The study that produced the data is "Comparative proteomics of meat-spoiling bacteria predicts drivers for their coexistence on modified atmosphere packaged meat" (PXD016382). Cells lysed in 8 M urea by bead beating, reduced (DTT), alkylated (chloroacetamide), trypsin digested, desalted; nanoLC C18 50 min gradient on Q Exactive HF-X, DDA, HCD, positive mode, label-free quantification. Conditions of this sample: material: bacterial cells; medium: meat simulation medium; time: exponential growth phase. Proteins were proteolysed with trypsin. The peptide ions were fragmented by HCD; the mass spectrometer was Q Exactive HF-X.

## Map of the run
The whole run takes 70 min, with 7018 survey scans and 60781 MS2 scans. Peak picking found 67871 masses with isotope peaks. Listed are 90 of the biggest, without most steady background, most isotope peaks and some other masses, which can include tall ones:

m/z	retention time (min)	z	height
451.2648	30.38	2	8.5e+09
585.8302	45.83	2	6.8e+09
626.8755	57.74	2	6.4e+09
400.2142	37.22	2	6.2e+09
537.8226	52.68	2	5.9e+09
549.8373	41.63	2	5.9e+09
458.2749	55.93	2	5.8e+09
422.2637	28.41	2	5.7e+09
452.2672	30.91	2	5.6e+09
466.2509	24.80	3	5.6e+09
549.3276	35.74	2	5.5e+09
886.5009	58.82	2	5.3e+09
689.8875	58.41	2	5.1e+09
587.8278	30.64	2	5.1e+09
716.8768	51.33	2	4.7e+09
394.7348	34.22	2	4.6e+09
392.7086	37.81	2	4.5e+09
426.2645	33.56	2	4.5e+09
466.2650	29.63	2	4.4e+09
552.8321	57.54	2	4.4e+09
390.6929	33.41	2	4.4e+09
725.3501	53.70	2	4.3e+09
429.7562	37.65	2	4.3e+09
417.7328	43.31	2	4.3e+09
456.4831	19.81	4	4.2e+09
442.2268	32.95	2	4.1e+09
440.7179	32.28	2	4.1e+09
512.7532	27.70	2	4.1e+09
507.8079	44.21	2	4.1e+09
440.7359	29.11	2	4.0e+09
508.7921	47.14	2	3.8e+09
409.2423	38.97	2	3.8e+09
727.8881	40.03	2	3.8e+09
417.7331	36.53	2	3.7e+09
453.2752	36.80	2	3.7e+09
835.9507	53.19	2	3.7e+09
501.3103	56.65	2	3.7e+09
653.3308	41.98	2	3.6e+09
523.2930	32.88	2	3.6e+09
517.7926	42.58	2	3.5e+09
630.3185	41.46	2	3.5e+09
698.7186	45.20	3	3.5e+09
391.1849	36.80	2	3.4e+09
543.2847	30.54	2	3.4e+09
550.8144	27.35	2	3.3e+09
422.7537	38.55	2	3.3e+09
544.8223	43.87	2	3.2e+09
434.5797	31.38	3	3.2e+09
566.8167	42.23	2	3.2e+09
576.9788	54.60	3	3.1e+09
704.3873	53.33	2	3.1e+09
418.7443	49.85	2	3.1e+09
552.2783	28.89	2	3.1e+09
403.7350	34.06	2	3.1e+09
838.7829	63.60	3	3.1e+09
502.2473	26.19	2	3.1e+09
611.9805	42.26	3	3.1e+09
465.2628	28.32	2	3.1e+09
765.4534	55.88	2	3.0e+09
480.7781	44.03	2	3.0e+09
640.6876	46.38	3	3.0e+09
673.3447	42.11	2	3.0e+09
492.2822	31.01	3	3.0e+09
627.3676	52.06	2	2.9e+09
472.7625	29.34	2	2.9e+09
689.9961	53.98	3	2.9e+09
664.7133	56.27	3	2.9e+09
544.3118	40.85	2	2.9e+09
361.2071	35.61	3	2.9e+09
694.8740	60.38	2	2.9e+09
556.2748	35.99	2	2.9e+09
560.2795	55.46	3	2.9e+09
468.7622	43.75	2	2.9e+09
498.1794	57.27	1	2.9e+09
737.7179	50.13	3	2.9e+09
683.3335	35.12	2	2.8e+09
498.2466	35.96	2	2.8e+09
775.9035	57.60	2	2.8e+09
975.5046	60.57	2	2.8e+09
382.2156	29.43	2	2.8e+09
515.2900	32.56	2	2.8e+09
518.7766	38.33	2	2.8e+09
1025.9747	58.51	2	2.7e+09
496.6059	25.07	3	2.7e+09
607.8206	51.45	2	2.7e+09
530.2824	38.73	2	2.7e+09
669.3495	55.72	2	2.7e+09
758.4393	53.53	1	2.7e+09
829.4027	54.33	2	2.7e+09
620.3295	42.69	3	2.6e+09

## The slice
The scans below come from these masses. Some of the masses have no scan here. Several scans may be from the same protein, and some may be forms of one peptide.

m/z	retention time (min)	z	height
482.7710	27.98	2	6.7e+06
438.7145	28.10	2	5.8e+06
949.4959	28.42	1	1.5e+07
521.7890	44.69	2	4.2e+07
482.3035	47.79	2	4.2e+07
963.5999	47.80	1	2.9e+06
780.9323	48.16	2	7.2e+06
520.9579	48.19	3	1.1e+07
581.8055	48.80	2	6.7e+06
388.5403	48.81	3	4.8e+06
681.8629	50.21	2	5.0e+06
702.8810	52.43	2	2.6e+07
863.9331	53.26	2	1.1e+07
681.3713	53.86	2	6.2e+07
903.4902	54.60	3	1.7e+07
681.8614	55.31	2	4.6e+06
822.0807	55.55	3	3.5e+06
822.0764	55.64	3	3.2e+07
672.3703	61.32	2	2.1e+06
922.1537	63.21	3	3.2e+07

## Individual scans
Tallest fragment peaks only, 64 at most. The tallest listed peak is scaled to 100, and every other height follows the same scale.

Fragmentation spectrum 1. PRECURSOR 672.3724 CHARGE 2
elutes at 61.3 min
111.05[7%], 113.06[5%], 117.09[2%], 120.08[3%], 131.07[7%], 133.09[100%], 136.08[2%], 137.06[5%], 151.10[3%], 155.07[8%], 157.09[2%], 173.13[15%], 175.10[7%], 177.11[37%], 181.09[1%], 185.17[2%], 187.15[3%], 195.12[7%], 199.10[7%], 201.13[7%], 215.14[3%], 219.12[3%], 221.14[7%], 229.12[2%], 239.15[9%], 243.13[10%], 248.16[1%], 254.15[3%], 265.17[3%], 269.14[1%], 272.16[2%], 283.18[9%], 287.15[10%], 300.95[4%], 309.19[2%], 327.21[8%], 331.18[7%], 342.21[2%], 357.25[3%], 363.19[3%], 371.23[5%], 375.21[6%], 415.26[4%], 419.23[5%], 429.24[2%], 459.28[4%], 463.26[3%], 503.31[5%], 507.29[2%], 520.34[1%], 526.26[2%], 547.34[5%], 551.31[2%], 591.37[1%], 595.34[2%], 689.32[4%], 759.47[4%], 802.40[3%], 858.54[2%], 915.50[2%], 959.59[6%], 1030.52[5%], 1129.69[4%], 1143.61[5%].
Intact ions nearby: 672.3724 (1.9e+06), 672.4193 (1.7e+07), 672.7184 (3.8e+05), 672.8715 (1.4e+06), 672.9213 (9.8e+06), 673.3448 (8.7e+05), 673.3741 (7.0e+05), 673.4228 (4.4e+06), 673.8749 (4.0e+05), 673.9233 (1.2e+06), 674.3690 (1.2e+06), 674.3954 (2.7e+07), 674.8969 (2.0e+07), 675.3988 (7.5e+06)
Peptide: SIIDLLYYTDK - 0.90
From: CRISPR-associated endonuclease Cas9 (cas9, A0A9Q3SXR2)
What each peak is: 363.19 is y3+ +TDK; 526.26 is y4+ +Y; 689.32 is y5+ +Y; 802.40 is y6+ +L; 915.50 is y7+ +L; 1030.52 is y8+ +D; 1143.61 is y9+ +I; 201.13 is b2+ +SI; 429.24 is b4+ +ID; 173.13 is a2+; 136.08 is immonium Y

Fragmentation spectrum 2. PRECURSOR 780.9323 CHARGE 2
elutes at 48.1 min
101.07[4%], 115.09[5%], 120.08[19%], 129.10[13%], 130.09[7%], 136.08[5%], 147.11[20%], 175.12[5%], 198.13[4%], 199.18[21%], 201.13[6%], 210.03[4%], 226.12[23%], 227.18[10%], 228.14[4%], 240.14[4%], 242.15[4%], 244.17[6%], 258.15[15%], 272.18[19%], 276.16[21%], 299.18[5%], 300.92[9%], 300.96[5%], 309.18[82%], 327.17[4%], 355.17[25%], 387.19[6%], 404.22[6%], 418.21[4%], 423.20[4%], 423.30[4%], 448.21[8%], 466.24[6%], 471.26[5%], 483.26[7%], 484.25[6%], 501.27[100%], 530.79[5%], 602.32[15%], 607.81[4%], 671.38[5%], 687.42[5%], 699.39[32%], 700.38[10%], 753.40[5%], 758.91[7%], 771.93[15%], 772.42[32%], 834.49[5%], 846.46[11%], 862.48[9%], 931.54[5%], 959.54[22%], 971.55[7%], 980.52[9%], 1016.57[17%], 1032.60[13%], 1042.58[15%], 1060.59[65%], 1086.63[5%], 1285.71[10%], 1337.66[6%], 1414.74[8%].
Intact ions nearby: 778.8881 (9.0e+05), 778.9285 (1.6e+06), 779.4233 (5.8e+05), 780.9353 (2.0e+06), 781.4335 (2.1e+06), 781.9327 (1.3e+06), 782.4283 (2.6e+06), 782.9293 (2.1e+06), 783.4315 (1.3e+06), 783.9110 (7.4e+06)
Peptide: RLSNLDFLTPQEK - 0.99
From: CRISPR-associated endonuclease Cas9 (cas9, A0A9Q3SXR2)
What each peak is: 147.11 is y1+ +K; 276.16 is y2+ +E; 404.22 is y3+ +Q; 501.27 is y4+ +P; 602.32 is y5+ +T; 862.48 is y7+ +FL; 699.39 is b6+; 846.46 is b7+ +F; 959.54 is b8+ +L; 1060.59 is b9+ +T; 530.79 is b9++; 1285.71 is b11+ +PQ; 1414.74 is b12+ +E; 129.10 is y1-H2O+; 130.09 is y1-NH3+; 258.15 is y2-H2O+; 387.19 is y3-NH3+; 483.26 is y4-H2O+; 484.25 is y4-NH3+; 1042.58 is b9-H2O+; 1032.60 is a9+; 771.93 is prec-H2O++; 772.42 is prec-NH3++; 198.13 is internal PQ-CO; 201.13 is internal LS; 226.12 is internal PQ; 228.14 is internal NL; 327.17 is internal TPQ; 355.17 is internal PQE; 101.07 is immonium Q; 120.08 is immonium F

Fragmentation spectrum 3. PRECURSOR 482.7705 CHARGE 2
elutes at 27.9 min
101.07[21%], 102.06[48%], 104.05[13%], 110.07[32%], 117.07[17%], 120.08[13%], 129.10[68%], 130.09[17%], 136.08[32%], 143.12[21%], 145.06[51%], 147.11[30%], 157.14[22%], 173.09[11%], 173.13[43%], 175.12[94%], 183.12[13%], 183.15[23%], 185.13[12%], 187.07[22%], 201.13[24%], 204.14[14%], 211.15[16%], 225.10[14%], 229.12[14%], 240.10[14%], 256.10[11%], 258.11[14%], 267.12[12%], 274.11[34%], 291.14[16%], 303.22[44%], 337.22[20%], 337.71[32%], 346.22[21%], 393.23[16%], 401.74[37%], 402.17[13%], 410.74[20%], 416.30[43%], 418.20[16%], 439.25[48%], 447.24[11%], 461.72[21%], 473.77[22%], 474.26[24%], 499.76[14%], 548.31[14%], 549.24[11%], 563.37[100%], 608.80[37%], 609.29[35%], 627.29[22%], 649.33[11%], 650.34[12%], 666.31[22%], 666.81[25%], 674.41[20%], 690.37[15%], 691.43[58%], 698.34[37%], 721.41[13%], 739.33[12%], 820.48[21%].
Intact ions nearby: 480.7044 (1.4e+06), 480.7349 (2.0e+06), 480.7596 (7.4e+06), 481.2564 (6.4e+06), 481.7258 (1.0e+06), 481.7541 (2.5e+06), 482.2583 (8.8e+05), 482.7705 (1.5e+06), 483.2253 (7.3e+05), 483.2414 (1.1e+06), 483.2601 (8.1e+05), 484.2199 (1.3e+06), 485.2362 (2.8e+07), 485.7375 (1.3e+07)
Peptide: SGEQFIKR - 0.99
From: CRISPR-associated endonuclease Cas9 (cas9, A0A9Q3SXR2)
What each peak is: 175.12 is y1+ +R; 303.22 is y2+ +K; 416.30 is y3+ +I; 563.37 is y4+ +F; 691.43 is y5+ +Q; 346.22 is y5++; 820.48 is y6+ +E; 410.74 is y6++; 439.25 is y7++ +G; 145.06 is b2+ +SG; 274.11 is b3+ +E; 402.17 is b4+ +Q; 549.24 is b5+ +F; 674.41 is y5-NH3+; 337.71 is y5-NH3++; 401.74 is y6-H2O++; 256.10 is b3-H2O+; 117.07 is a2+; 473.77 is prec-H2O++; 474.26 is prec-NH3++; 187.07 is internal GE; 240.10 is internal EQ-H2O; 258.11 is internal EQ; 101.07 is immonium Q; 102.06 is immonium E; 120.08 is immonium F

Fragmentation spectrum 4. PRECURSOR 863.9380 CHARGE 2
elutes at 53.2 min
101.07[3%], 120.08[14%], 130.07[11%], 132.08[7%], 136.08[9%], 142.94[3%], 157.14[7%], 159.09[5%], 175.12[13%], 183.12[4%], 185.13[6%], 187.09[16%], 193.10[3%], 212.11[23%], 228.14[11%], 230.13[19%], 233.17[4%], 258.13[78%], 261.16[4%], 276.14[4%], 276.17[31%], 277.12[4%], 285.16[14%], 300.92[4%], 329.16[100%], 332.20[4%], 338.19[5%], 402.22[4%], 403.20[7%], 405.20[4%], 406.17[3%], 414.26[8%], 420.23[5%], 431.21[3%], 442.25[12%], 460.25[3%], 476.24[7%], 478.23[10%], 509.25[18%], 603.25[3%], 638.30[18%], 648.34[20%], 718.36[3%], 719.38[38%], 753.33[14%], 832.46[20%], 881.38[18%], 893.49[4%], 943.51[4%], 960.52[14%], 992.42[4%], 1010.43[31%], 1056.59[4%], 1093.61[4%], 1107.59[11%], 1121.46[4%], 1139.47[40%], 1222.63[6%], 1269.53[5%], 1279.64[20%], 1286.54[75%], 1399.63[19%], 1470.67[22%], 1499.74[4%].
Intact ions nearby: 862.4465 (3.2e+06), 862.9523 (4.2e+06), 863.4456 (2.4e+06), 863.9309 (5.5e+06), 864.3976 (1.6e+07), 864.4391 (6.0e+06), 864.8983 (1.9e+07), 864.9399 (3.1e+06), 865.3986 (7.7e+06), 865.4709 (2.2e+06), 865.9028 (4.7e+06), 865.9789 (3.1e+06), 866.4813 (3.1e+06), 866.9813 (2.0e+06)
Peptide: LNGYGDFQIAGLSDTR - 0.99
From: CRISPR-associated endonuclease Cas9 (cas9, A0A9Q3SXR2)
What each peak is: 175.12 is y1+ +R; 276.17 is y2+ +T; 478.23 is y4+ +SD; 648.34 is y6+ +GL; 719.38 is y7+ +A; 832.46 is y8+ +I; 960.52 is y9+ +Q; 1107.59 is y10+ +F; 1222.63 is y11+ +D; 1279.64 is y12+ +G; 1499.74 is y14+ +GY; 228.14 is b2+ +LN; 285.16 is b3+ +G; 603.25 is b6-NH3+; 101.07 is immonium Q; 120.08 is immonium F; 136.08 is immonium Y

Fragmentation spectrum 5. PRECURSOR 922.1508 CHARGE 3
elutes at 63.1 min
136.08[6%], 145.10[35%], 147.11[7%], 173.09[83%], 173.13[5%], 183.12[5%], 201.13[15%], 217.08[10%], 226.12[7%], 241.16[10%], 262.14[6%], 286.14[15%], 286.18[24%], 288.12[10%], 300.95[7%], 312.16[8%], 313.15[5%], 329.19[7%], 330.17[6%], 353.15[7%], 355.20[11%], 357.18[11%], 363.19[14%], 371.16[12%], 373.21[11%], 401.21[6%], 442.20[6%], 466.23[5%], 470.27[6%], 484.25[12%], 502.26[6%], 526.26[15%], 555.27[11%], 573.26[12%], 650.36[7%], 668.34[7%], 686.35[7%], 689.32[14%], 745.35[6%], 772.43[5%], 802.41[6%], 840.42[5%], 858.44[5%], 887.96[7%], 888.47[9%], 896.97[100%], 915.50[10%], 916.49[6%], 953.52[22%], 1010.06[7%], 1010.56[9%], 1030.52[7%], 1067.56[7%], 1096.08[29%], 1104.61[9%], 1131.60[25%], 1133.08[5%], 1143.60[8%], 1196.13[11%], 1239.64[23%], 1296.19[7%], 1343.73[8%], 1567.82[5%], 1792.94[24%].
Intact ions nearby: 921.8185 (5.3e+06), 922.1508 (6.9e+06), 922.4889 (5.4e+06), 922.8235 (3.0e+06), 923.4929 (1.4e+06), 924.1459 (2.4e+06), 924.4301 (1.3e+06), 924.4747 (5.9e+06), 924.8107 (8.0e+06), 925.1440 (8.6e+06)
Peptide: TALSEAGDIIPQSHSIIDLLYYTDK selected as M+1 - 0.99
From: CRISPR-associated endonuclease Cas9 (cas9, A0A9Q3SXR2)
What each peak is: 147.11 is y1+ +K; 262.14 is y2+ +D; 363.19 is y3+ +T; 526.26 is y4+ +Y; 689.32 is y5+ +Y; 802.41 is y6+ +L; 915.50 is y7+ +L; 1030.52 is y8+ +D; 1143.60 is y9+ +I; 1343.73 is y11+ +SI; 1567.82 is y13+ +SH; 1792.94 is y15+ +PQ; 896.97 is y15++; 953.52 is y16++ +I; 1010.06 is y17++ +I; 1067.56 is y18++ +D; 1096.08 is y19++ +G; 1131.60 is y20++ +A; 1196.13 is y21++ +E; 1239.64 is y22++ +S; 1296.19 is y23++ +L; 173.09 is b2+ +TA; 286.18 is b3+ +L; 373.21 is b4+ +S; 502.26 is b5+ +E; 745.35 is b8+ +AGD; 858.44 is b9+ +I; 887.96 is y15-H2O++; 888.47 is y15-NH3++; 355.20 is b4-H2O+; 484.25 is b5-H2O+; 840.42 is b9-H2O+; 145.10 is a2+; 173.13 is internal LS-CO; 183.12 is internal LS-H2O; 201.13 is internal LS; 217.08 is internal SE; 226.12 is internal PQ; 286.14 is internal GDI; 288.12 is internal SEA; 312.16 is internal LSE-H2O; 313.15 is internal PQS; 330.17 is internal LSE; 401.21 is internal ALSE; 136.08 is immonium Y; 1010.56 is y17++ isotope

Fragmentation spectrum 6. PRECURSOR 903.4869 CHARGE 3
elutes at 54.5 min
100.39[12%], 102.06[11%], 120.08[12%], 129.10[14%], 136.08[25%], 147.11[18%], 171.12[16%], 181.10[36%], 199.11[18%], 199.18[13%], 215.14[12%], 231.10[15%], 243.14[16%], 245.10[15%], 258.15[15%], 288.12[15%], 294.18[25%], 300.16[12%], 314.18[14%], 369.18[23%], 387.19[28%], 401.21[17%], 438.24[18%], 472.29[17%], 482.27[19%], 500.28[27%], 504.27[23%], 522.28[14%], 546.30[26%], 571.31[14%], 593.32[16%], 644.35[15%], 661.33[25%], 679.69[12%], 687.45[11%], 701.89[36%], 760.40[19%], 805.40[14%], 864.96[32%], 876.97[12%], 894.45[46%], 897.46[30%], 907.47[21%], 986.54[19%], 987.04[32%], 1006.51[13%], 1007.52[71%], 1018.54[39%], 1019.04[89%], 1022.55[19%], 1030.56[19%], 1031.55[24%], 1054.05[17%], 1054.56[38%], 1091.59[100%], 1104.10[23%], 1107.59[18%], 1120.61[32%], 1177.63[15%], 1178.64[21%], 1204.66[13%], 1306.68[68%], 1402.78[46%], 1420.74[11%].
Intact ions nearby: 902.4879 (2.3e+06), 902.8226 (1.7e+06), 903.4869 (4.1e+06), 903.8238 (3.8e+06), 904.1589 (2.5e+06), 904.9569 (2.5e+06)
Peptide: RITGTDSYLIGEPTLPENSLLYQK - 0.90
From: CRISPR-associated endonuclease Cas9 (cas9, A0A9Q3SXR2)
What each peak is: 147.11 is y1+ +K; 438.24 is y3+ +YQ; 1091.59 is y9+; 546.30 is y9++; 1204.66 is y10+ +L; 1402.78 is y12+ +PT; 701.89 is y12++; 644.35 is b6+; 894.45 is b8+ +SY; 1007.52 is b9+ +L; 504.27 is b9++; 1120.61 is b10+ +I; 1177.63 is b11+ +G; 1306.68 is b12+ +E; 129.10 is y1-H2O+; 258.15 is y2-NH3+; 300.16 is internal IGE; 102.06 is immonium E; 136.08 is immonium Y; 1178.64 is b11+ isotope
Probable second peptide in the scan: VGTEIVAPM(ox)VGTVYLQPKPDAPMFK, 3+, precursor 902.16. Ions: 294.18 is y2+; 387.19 is b4+; 500.28 is b5+; 522.28 is y4+; 593.32 is y5+; 805.40 is y7+; 1030.56 is y9+

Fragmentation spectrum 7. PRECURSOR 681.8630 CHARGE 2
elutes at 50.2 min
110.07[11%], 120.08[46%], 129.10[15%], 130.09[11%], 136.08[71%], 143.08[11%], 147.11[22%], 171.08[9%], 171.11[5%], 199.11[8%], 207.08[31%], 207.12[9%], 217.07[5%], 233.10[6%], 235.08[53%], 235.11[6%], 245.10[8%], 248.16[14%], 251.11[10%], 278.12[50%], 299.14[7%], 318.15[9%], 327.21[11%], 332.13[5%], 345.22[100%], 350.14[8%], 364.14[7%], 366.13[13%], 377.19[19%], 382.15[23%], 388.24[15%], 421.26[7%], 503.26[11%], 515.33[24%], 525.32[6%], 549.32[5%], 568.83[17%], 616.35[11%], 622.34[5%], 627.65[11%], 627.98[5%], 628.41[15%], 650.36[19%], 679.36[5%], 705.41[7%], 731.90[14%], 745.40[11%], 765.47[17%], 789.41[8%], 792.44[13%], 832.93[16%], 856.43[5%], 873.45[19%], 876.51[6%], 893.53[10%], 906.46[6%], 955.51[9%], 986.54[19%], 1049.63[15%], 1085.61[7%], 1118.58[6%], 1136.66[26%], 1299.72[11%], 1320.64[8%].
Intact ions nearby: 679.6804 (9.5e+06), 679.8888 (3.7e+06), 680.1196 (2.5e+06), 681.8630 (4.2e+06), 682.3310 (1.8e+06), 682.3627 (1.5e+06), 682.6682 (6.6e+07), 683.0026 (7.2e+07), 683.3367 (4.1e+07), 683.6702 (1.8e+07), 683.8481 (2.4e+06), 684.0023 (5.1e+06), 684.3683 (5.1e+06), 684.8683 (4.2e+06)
Peptide: YNVLQELN(deam)NVR - 0.98
From: CRISPR-associated endonuclease Cas9 (cas9, A0A9Q3SXR2)
What each peak is: 388.24 is y3+ +NVR; 503.26 is y4+ +N(deam); 616.35 is y5+ +L; 745.40 is y6+ +E; 873.45 is y7+ +Q; 986.54 is y8+ +L; 1085.61 is y9+ +V; 278.12 is b2+ +YN; 377.19 is b3+ +V; 856.43 is y7-NH3+; 327.21 is internal NVL; 136.08 is immonium Y

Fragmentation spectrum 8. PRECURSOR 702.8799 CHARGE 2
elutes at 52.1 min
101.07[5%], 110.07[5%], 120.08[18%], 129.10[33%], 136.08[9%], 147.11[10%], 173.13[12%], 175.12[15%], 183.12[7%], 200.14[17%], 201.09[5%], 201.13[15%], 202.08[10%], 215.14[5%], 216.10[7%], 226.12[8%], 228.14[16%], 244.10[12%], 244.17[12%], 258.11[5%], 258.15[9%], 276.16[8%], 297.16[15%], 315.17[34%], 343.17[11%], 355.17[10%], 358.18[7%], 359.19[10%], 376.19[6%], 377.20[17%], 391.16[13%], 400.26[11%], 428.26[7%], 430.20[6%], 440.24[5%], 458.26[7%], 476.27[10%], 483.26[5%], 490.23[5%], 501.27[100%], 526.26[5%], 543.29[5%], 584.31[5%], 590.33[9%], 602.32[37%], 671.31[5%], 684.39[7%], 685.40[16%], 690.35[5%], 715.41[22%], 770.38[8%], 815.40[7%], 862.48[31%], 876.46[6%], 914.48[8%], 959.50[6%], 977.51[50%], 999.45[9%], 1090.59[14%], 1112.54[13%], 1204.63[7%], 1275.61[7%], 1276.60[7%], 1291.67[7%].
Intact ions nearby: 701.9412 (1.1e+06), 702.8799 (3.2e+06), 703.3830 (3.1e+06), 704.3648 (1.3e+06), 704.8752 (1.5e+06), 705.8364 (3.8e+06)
Relative to scan 2, this peptide measures about 156.10 Da lighter. Recurring here: scan 2's y1+, y2+, y4+, y5+ and y7+. Moved by the same mass: that scan's b6+ to 543.29 (b5+ here), b7+ to 690.35 (b6+ here).
Peptide: LSNLDFLTPQEK - 0.99
From: CRISPR-associated endonuclease Cas9 (cas9, A0A9Q3SXR2)
What each peak is: 147.11 is y1+ +K; 276.16 is y2+ +E; 501.27 is y4+ +PQ; 602.32 is y5+ +T; 715.41 is y6+ +L; 862.48 is y7+ +F; 977.51 is y8+ +D; 1090.59 is y9+ +L; 1204.63 is y10+ +N; 1291.67 is y11+ +S; 201.13 is b2+ +LS; 315.17 is b3+ +N; 428.26 is b4+ +L; 543.29 is b5+ +D; 690.35 is b6+ +F; 129.10 is y1-H2O+; 258.15 is y2-H2O+; 483.26 is y4-H2O+; 584.31 is y5-H2O+; 959.50 is y8-H2O+; 183.12 is b2-H2O+; 297.16 is b3-H2O+; 526.26 is b5-NH3+; 173.13 is a2+; 400.26 is a4+; 200.14 is internal NL-CO; 202.08 is internal SN; 215.14 is internal LT; 226.12 is internal PQ; 228.14 is internal NL; 258.11 is internal QE; 343.17 is internal NLD; 355.17 is internal PQE; 376.19 is internal LDF; 430.20 is internal SNLD; 101.07 is immonium Q; 120.08 is immonium F
Probable second peptide in the scan: NEFVVGYGLDYK, 2+, precursor 702.35. Ions: 244.10 is b2+; 391.16 is b3+; 490.23 is b4+; 815.40 is y7+; 914.48 is y8+

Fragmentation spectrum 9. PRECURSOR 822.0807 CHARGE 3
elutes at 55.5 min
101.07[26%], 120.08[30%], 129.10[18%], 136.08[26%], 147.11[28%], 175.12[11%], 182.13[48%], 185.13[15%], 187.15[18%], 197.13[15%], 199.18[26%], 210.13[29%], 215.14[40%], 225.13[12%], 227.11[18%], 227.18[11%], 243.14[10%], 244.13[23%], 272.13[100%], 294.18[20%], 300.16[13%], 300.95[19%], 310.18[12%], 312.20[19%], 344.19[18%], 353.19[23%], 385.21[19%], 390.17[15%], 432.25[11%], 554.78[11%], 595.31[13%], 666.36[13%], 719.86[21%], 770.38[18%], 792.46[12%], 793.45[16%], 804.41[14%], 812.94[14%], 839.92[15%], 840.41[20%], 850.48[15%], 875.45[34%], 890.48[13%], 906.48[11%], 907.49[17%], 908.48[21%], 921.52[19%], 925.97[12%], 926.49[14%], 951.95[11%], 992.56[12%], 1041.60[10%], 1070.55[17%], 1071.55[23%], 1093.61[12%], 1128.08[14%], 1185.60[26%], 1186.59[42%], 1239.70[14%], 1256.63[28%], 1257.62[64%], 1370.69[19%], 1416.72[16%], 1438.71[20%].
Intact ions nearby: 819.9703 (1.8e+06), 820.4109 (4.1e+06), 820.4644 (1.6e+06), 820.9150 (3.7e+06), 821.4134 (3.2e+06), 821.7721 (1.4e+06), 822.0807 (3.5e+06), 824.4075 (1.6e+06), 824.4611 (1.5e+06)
Peptide: ELQENTPITPFNFDDVVDKDK - 0.90
From: CRISPR-associated endonuclease Cas9 (cas9, A0A9Q3SXR2)
What each peak is: 147.11 is y1+ +K; 1438.71 is y12+; 719.86 is y12++; 770.38 is y13++ +T; 875.45 is y15++ +PI; 925.97 is y16++ +T; 243.14 is b2+ +EL; 129.10 is y1-H2O+; 244.13 is y2-H2O+; 225.13 is b2-H2O+; 353.19 is b3-H2O+; 215.14 is a2+; 294.18 is internal TPI-H2O; 312.20 is internal TPI; 101.07 is immonium Q; 120.08 is immonium F

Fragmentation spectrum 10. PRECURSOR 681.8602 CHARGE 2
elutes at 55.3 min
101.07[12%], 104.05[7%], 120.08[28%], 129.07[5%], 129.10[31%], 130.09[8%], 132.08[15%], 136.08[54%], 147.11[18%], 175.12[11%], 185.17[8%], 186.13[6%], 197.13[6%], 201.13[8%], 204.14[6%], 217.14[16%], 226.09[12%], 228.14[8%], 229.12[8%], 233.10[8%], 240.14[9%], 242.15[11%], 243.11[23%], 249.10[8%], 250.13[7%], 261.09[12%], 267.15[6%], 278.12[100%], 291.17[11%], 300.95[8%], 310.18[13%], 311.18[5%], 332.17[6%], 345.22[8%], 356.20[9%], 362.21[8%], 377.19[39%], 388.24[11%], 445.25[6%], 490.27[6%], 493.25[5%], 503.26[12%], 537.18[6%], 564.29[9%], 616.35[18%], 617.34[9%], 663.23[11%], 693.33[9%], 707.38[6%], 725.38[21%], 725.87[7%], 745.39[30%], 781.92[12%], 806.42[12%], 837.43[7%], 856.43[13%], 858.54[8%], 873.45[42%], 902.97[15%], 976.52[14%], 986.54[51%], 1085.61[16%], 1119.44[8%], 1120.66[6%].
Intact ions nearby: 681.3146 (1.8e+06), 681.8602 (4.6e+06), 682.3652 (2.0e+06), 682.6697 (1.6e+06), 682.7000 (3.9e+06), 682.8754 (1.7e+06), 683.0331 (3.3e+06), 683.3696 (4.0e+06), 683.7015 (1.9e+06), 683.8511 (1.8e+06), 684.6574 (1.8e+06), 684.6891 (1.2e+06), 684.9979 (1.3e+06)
The same precursor as scan 7, but 5 min later. Shared peaks include scan 7's b3+, y3+, y4+, y5+, y6+, y7+, y8+ and y9+.
Peptide: YNVLQELN(deam)NVR - 0.95
From: CRISPR-associated endonuclease Cas9 (cas9, A0A9Q3SXR2)
What each peak is: 175.12 is y1+ +R; 388.24 is y3+ +NV; 503.26 is y4+ +N(deam); 616.35 is y5+ +L; 745.39 is y6+ +E; 873.45 is y7+ +Q; 986.54 is y8+ +L; 1085.61 is y9+ +V; 278.12 is b2+ +YN; 377.19 is b3+ +V; 490.27 is b4+ +L; 856.43 is y7-NH3+; 261.09 is b2-NH3+; 201.13 is internal LN(deam)-CO; 229.12 is internal LN(deam); 242.15 is internal LQ; 101.07 is immonium Q; 136.08 is immonium Y

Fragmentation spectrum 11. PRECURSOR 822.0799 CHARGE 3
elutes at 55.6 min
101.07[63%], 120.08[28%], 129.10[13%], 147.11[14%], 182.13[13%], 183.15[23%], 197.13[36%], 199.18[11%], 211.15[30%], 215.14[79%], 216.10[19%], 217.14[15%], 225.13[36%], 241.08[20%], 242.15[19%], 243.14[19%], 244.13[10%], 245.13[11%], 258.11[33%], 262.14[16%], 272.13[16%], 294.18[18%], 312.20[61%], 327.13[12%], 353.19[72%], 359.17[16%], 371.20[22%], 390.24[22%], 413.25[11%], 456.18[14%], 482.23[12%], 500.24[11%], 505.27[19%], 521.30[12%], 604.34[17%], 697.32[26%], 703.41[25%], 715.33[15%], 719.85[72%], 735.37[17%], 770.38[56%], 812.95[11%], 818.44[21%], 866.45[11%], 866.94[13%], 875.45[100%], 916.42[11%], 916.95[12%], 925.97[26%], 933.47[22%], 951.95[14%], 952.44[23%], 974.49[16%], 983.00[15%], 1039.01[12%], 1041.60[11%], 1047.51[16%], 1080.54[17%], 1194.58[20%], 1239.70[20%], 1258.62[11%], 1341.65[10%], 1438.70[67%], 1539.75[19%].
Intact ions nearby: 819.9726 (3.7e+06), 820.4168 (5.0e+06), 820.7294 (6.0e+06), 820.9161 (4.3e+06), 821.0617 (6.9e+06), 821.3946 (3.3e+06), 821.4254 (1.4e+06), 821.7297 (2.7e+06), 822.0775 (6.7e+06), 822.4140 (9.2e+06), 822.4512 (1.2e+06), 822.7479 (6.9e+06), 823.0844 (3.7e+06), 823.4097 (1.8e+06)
The same precursor as scan 9 and at about the same time. Shared peaks include that scan's b2+, y1+, y12+, y12++, y13++, y15++ and y16++.
Peptide: ELQENTPITPFNFDDVVDKDK - 0.99
From: CRISPR-associated endonuclease Cas9 (cas9, A0A9Q3SXR2)
What each peak is: 147.11 is y1+ +K; 262.14 is y2+ +D; 390.24 is y3+ +K; 505.27 is y4+ +D; 604.34 is y5+ +V; 703.41 is y6+ +V; 818.44 is y7+ +D; 933.47 is y8+ +D; 1080.54 is y9+ +F; 1194.58 is y10+ +N; 1341.65 is y11+ +F; 1438.70 is y12+ +P; 719.85 is y12++; 1539.75 is y13+ +T; 770.38 is y13++; 875.45 is y15++ +PI; 925.97 is y16++ +T; 983.00 is y17++ +N; 1047.51 is y18++ +E; 243.14 is b2+ +EL; 371.20 is b3+ +Q; 500.24 is b4+ +E; 715.33 is b6+ +NT; 129.10 is y1-H2O+; 244.13 is y2-H2O+; 866.45 is y15-H2O++; 866.94 is y15-NH3++; 974.49 is y17-NH3++; 1039.01 is y18-NH3++; 225.13 is b2-H2O+; 353.19 is b3-H2O+; 482.23 is b4-H2O+; 697.32 is b6-H2O+; 215.14 is a2+; 183.15 is internal PI-CO; 211.15 is internal PI; 216.10 is internal NT; 217.14 is internal PF-CO; 242.15 is internal LQ; 245.13 is internal PF; 258.11 is internal QE; 294.18 is internal TPI-H2O; 312.20 is internal TPI; 359.17 is internal PFN; 413.25 is internal TPIT; 101.07 is immonium Q; 120.08 is immonium F

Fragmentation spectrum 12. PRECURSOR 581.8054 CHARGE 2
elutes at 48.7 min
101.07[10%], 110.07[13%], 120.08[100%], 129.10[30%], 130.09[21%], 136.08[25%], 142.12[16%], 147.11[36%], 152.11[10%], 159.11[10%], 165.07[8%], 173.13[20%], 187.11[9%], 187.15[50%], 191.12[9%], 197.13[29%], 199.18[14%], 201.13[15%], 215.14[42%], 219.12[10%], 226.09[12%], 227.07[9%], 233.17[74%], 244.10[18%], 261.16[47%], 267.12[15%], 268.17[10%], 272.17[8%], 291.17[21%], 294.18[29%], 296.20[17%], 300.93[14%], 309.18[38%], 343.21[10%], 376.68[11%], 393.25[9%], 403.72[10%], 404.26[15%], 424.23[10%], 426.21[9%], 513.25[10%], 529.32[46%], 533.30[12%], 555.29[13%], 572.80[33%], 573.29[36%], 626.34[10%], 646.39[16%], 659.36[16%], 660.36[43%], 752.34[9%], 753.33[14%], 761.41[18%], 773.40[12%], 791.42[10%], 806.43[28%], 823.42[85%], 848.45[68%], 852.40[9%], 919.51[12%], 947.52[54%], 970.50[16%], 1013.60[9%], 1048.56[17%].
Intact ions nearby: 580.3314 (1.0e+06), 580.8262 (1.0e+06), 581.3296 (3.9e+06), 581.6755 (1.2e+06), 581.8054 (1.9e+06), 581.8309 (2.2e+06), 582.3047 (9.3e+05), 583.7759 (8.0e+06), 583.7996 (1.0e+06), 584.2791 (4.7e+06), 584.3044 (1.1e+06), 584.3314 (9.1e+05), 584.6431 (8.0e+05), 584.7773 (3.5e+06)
Peptide: QDIFEHVFK - 0.99
From: CRISPR-associated endonuclease Cas9 (cas9, A0A9Q3SXR2)
What each peak is: 147.11 is y1+ +K; 294.18 is y2+ +F; 393.25 is y3+ +V; 659.36 is y5+ +EH; 806.43 is y6+ +F; 403.72 is y6++; 919.51 is y7+ +I; 244.10 is b2+ +QD; 129.10 is y1-H2O+; 130.09 is y1-NH3+; 226.09 is b2-H2O+; 227.07 is b2-NH3+; 752.34 is b6-H2O+; 753.33 is b6-NH3+; 376.68 is b6-H2O++; 852.40 is b7-NH3+; 426.21 is b7-H2O++; 101.07 is a1+; 572.80 is prec-H2O++; 573.29 is prec-NH3++; 513.25 is internal FEHV; 110.07 is immonium H; 120.08 is immonium F
Probable second peptide in the scan: LTVSDLELSGK, 2+, precursor 581.33. Ions: 215.14 is b2+; 291.17 is y3+; 533.30 is y5+; 646.39 is y6+; 761.41 is y7+; 848.45 is y8+; 947.52 is y9+; 1048.56 is y10+

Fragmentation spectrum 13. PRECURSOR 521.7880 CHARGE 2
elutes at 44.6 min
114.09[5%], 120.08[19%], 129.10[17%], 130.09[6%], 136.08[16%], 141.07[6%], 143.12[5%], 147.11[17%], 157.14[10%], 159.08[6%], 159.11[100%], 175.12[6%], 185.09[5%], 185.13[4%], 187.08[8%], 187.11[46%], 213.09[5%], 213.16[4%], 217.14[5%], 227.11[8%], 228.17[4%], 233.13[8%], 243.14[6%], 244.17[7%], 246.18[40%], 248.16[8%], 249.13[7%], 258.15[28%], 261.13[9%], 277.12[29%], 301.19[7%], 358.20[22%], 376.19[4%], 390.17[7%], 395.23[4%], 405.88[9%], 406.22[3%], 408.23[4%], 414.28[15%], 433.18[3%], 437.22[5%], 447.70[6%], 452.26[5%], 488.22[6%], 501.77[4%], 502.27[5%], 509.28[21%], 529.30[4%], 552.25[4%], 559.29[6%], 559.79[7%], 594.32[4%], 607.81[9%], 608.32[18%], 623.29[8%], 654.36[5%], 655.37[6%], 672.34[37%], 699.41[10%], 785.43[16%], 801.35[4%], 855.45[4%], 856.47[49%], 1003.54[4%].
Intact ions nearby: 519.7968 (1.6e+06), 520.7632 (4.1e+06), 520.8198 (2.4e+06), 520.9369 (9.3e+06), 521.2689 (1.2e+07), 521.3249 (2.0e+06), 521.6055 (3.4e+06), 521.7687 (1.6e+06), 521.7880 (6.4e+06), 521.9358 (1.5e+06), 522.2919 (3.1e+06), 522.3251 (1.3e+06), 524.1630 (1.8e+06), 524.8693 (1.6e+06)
Peptide: SVALYGGFTK - 0.99
From: CRISPR-associated endonuclease Cas9 (cas9, A0A9Q3SXR2)
What each peak is: 147.11 is y1+ +K; 248.16 is y2+ +T; 395.23 is y3+ +F; 452.26 is y4+ +G; 509.28 is y5+ +G; 672.34 is y6+ +Y; 785.43 is y7+ +L; 856.47 is y8+ +A; 187.11 is b2+ +SV; 258.15 is b3+ +A; 129.10 is y1-H2O+; 130.09 is y1-NH3+; 159.11 is a2+; 157.14 is internal AL-CO; 185.13 is internal AL; 249.13 is internal FT; 120.08 is immonium F; 136.08 is immonium Y

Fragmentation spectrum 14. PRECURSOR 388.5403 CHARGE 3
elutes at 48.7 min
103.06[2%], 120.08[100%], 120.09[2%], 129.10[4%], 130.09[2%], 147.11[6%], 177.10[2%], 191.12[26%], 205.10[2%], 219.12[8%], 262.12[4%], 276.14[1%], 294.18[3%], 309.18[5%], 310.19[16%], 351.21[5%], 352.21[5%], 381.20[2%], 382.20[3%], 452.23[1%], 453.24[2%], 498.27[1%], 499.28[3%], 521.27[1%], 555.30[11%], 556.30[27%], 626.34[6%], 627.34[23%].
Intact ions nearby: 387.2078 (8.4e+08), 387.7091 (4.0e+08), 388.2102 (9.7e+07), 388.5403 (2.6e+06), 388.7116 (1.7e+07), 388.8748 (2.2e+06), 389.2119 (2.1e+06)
Peptide: not identified

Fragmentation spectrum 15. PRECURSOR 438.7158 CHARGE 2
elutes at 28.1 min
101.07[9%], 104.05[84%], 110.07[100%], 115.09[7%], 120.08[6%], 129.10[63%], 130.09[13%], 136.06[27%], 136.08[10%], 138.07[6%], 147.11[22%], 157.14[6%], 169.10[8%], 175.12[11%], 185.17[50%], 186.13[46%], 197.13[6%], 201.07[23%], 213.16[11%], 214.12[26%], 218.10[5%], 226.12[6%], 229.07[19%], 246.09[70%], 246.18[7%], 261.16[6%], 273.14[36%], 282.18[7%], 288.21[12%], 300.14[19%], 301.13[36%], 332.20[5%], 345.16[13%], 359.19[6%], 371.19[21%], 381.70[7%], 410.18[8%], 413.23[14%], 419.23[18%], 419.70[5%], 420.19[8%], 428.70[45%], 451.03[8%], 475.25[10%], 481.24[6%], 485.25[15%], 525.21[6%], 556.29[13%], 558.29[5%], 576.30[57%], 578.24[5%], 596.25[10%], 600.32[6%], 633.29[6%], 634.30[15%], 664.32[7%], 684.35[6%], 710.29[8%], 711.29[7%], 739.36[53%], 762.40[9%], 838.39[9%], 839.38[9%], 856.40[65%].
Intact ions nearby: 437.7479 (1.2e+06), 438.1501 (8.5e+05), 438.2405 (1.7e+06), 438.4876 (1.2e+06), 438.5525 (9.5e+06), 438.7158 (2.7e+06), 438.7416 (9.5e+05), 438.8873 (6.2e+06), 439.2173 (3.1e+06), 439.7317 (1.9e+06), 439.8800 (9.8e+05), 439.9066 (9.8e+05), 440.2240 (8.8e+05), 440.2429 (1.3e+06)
Peptide: HYTGWGR - 0.99
From: CRISPR-associated endonuclease Cas9 (cas9, A0A9Q3SXR2)
What each peak is: 175.12 is y1+ +R; 475.25 is y4+ +GWG; 576.30 is y5+ +T; 739.36 is y6+ +Y; 301.13 is b2+ +HY; 558.29 is y5-H2O+; 273.14 is a2+; 345.16 is internal TGW; 110.07 is immonium H; 136.08 is immonium Y

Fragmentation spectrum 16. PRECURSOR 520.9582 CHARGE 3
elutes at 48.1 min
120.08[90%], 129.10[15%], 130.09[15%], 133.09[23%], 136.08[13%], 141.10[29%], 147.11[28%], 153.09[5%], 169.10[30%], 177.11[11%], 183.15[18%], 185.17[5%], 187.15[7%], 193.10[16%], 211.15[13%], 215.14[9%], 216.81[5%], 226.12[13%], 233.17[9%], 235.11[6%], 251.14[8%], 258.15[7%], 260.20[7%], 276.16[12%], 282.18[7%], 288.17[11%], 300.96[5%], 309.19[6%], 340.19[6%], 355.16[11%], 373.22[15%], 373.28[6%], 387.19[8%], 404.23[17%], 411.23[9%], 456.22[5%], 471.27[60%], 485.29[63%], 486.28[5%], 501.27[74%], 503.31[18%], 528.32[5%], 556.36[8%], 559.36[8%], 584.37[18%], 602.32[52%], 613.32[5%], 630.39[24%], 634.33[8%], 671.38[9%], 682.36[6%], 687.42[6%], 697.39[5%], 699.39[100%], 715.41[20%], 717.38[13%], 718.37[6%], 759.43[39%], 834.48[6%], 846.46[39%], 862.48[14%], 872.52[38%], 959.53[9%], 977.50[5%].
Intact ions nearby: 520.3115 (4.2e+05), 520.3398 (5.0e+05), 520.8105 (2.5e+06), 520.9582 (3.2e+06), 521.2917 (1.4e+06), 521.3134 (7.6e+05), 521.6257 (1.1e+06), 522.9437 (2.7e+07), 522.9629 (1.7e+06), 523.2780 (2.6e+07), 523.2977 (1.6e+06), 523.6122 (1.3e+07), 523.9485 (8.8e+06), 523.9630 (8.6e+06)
Same neutral mass as scan 2, in a different charge state and at about the same time. Shared peaks include scan 2's b6+, b7+, y1+, y2+, y4+, y5+ and y7+.
Peptide: RLSNLDFLTPQEK - 0.99
From: CRISPR-associated endonuclease Cas9 (cas9, A0A9Q3SXR2)
What each peak is: 147.11 is y1+ +K; 276.16 is y2+ +E; 501.27 is y4+ +PQ; 251.14 is y4++; 602.32 is y5+ +T; 715.41 is y6+ +L; 862.48 is y7+ +F; 977.50 is y8+ +D; 471.27 is b4+; 699.39 is b6+ +LD; 846.46 is b7+ +F; 129.10 is y1-H2O+; 130.09 is y1-NH3+; 258.15 is y2-H2O+; 387.19 is y3-NH3+; 697.39 is y6-H2O+; 682.36 is b6-NH3+; 187.15 is internal LT-CO; 215.14 is internal LT; 226.12 is internal PQ; 355.16 is internal PQE; 456.22 is internal TPQE; 120.08 is immonium F

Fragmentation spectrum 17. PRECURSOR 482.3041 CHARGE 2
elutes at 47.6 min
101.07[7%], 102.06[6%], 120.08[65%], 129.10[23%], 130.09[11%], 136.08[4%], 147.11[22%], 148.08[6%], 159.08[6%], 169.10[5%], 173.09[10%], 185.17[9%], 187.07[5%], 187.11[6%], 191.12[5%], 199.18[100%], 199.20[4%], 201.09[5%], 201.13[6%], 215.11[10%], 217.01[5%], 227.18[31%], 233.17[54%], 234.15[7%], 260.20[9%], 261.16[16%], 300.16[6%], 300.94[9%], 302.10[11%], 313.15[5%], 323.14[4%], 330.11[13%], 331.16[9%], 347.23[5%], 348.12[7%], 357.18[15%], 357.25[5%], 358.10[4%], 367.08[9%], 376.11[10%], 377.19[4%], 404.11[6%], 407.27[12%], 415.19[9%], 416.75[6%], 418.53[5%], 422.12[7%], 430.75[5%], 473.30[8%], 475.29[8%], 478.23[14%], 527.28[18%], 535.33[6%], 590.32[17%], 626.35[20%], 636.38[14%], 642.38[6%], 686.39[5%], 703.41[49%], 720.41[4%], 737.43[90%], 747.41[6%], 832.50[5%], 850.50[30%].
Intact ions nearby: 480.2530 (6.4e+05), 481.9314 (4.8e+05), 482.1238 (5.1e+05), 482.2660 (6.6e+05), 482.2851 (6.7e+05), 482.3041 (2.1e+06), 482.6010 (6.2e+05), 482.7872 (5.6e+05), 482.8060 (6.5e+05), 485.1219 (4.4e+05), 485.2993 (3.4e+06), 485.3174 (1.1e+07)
Peptide: LLTTQFIK - 0.99
From: CRISPR-associated endonuclease Cas9 (cas9, A0A9Q3SXR2)
What each peak is: 147.11 is y1+ +K; 260.20 is y2+ +I; 407.27 is y3+ +F; 535.33 is y4+ +Q; 636.38 is y5+ +T; 737.43 is y6+ +T; 227.18 is b2+ +LL; 129.10 is y1-H2O+; 130.09 is y1-NH3+; 832.50 is y7-H2O+; 416.75 is y7-H2O++; 686.39 is b6-H2O+; 199.18 is a2+; 473.30 is prec-H2O++; 233.17 is internal FI-CO; 261.16 is internal FI; 313.15 is internal TTQ-H2O; 331.16 is internal TTQ; 377.19 is internal TQF; 478.23 is internal TTQF; 101.07 is immonium Q; 120.08 is immonium F

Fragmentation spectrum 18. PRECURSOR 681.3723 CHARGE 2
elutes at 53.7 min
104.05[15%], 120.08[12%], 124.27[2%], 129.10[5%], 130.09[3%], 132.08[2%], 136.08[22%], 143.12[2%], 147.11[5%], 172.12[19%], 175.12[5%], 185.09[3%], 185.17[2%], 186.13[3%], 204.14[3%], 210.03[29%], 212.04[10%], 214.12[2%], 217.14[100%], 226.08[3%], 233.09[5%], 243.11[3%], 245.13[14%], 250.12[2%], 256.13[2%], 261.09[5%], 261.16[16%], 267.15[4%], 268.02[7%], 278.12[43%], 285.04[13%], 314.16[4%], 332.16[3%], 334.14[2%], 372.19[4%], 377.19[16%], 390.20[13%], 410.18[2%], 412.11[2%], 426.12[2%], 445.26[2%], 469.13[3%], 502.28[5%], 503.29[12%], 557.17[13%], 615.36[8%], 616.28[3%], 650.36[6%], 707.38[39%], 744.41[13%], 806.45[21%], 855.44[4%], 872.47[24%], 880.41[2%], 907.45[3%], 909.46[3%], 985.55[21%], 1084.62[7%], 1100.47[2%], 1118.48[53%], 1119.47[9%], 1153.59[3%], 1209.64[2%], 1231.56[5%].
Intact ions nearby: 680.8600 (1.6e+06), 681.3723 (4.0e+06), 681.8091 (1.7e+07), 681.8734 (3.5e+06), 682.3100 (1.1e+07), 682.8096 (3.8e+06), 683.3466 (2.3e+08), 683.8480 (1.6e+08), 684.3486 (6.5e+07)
Against scan 10, this peptide measures about 0.98 Da lighter. The peaks in common include that scan's b2+, b3+ and y1+. Shifted by that mass: scan 10's y4+ to 502.28, y5+ to 615.36, y6+ to 744.41, y7+ to 872.47, y8+ to 985.55.
Peptide: YNVLQELNNVR - 0.99
From: CRISPR-associated endonuclease Cas9 (cas9, A0A9Q3SXR2)
What each peak is: 175.12 is y1+ +R; 502.28 is y4+ +NNV; 615.36 is y5+ +L; 744.41 is y6+ +E; 872.47 is y7+ +Q; 985.55 is y8+ +L; 1084.62 is y9+ +V; 278.12 is b2+ +YN; 377.19 is b3+ +V; 855.44 is y7-NH3+; 261.09 is b2-NH3+; 250.12 is a2+; 136.08 is immonium Y

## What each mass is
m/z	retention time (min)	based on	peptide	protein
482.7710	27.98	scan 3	SGEQFIKR	cas9
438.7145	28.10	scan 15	HYTGWGR	cas9
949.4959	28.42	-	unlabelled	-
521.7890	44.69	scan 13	SVALYGGFTK	cas9
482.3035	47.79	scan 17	LLTTQFIK	cas9
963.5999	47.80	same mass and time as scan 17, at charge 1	LLTTQFIK	cas9
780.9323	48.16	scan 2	RLSNLDFLTPQEK	cas9
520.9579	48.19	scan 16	RLSNLDFLTPQEK	cas9
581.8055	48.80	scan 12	QDIFEHVFK	cas9
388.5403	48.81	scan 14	unlabelled	-
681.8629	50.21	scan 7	YNVLQELN(deam)NVR	cas9
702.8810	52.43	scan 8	LSNLDFLTPQEK	cas9
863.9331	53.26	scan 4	LNGYGDFQIAGLSDTR	cas9
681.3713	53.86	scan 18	YNVLQELNNVR	cas9
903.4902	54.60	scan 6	RITGTDSYLIGEPTLPENSLLYQK	cas9
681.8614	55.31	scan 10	YNVLQELN(deam)NVR	cas9
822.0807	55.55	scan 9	ELQENTPITPFNFDDVVDKDK	cas9
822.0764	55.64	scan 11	ELQENTPITPFNFDDVVDKDK	cas9
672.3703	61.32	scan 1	SIIDLLYYTDK	cas9
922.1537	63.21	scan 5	TALSEAGDIIPQSHSIIDLLYYTDK selected as M+1	cas9

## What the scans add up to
- Scans 1, 2, 3, 4, 5, 6, 7, 8, 9, 10, 11, 12, 13, 15, 16, 17 and 18: 13 peptides of CRISPR-associated endonuclease Cas9 (cas9, A0A9Q3SXR2). These scans cover residues 488-550, 563-571, 587-602, 652-664, 671-677, 682-714 and 1133-1142 of its 1355 residues.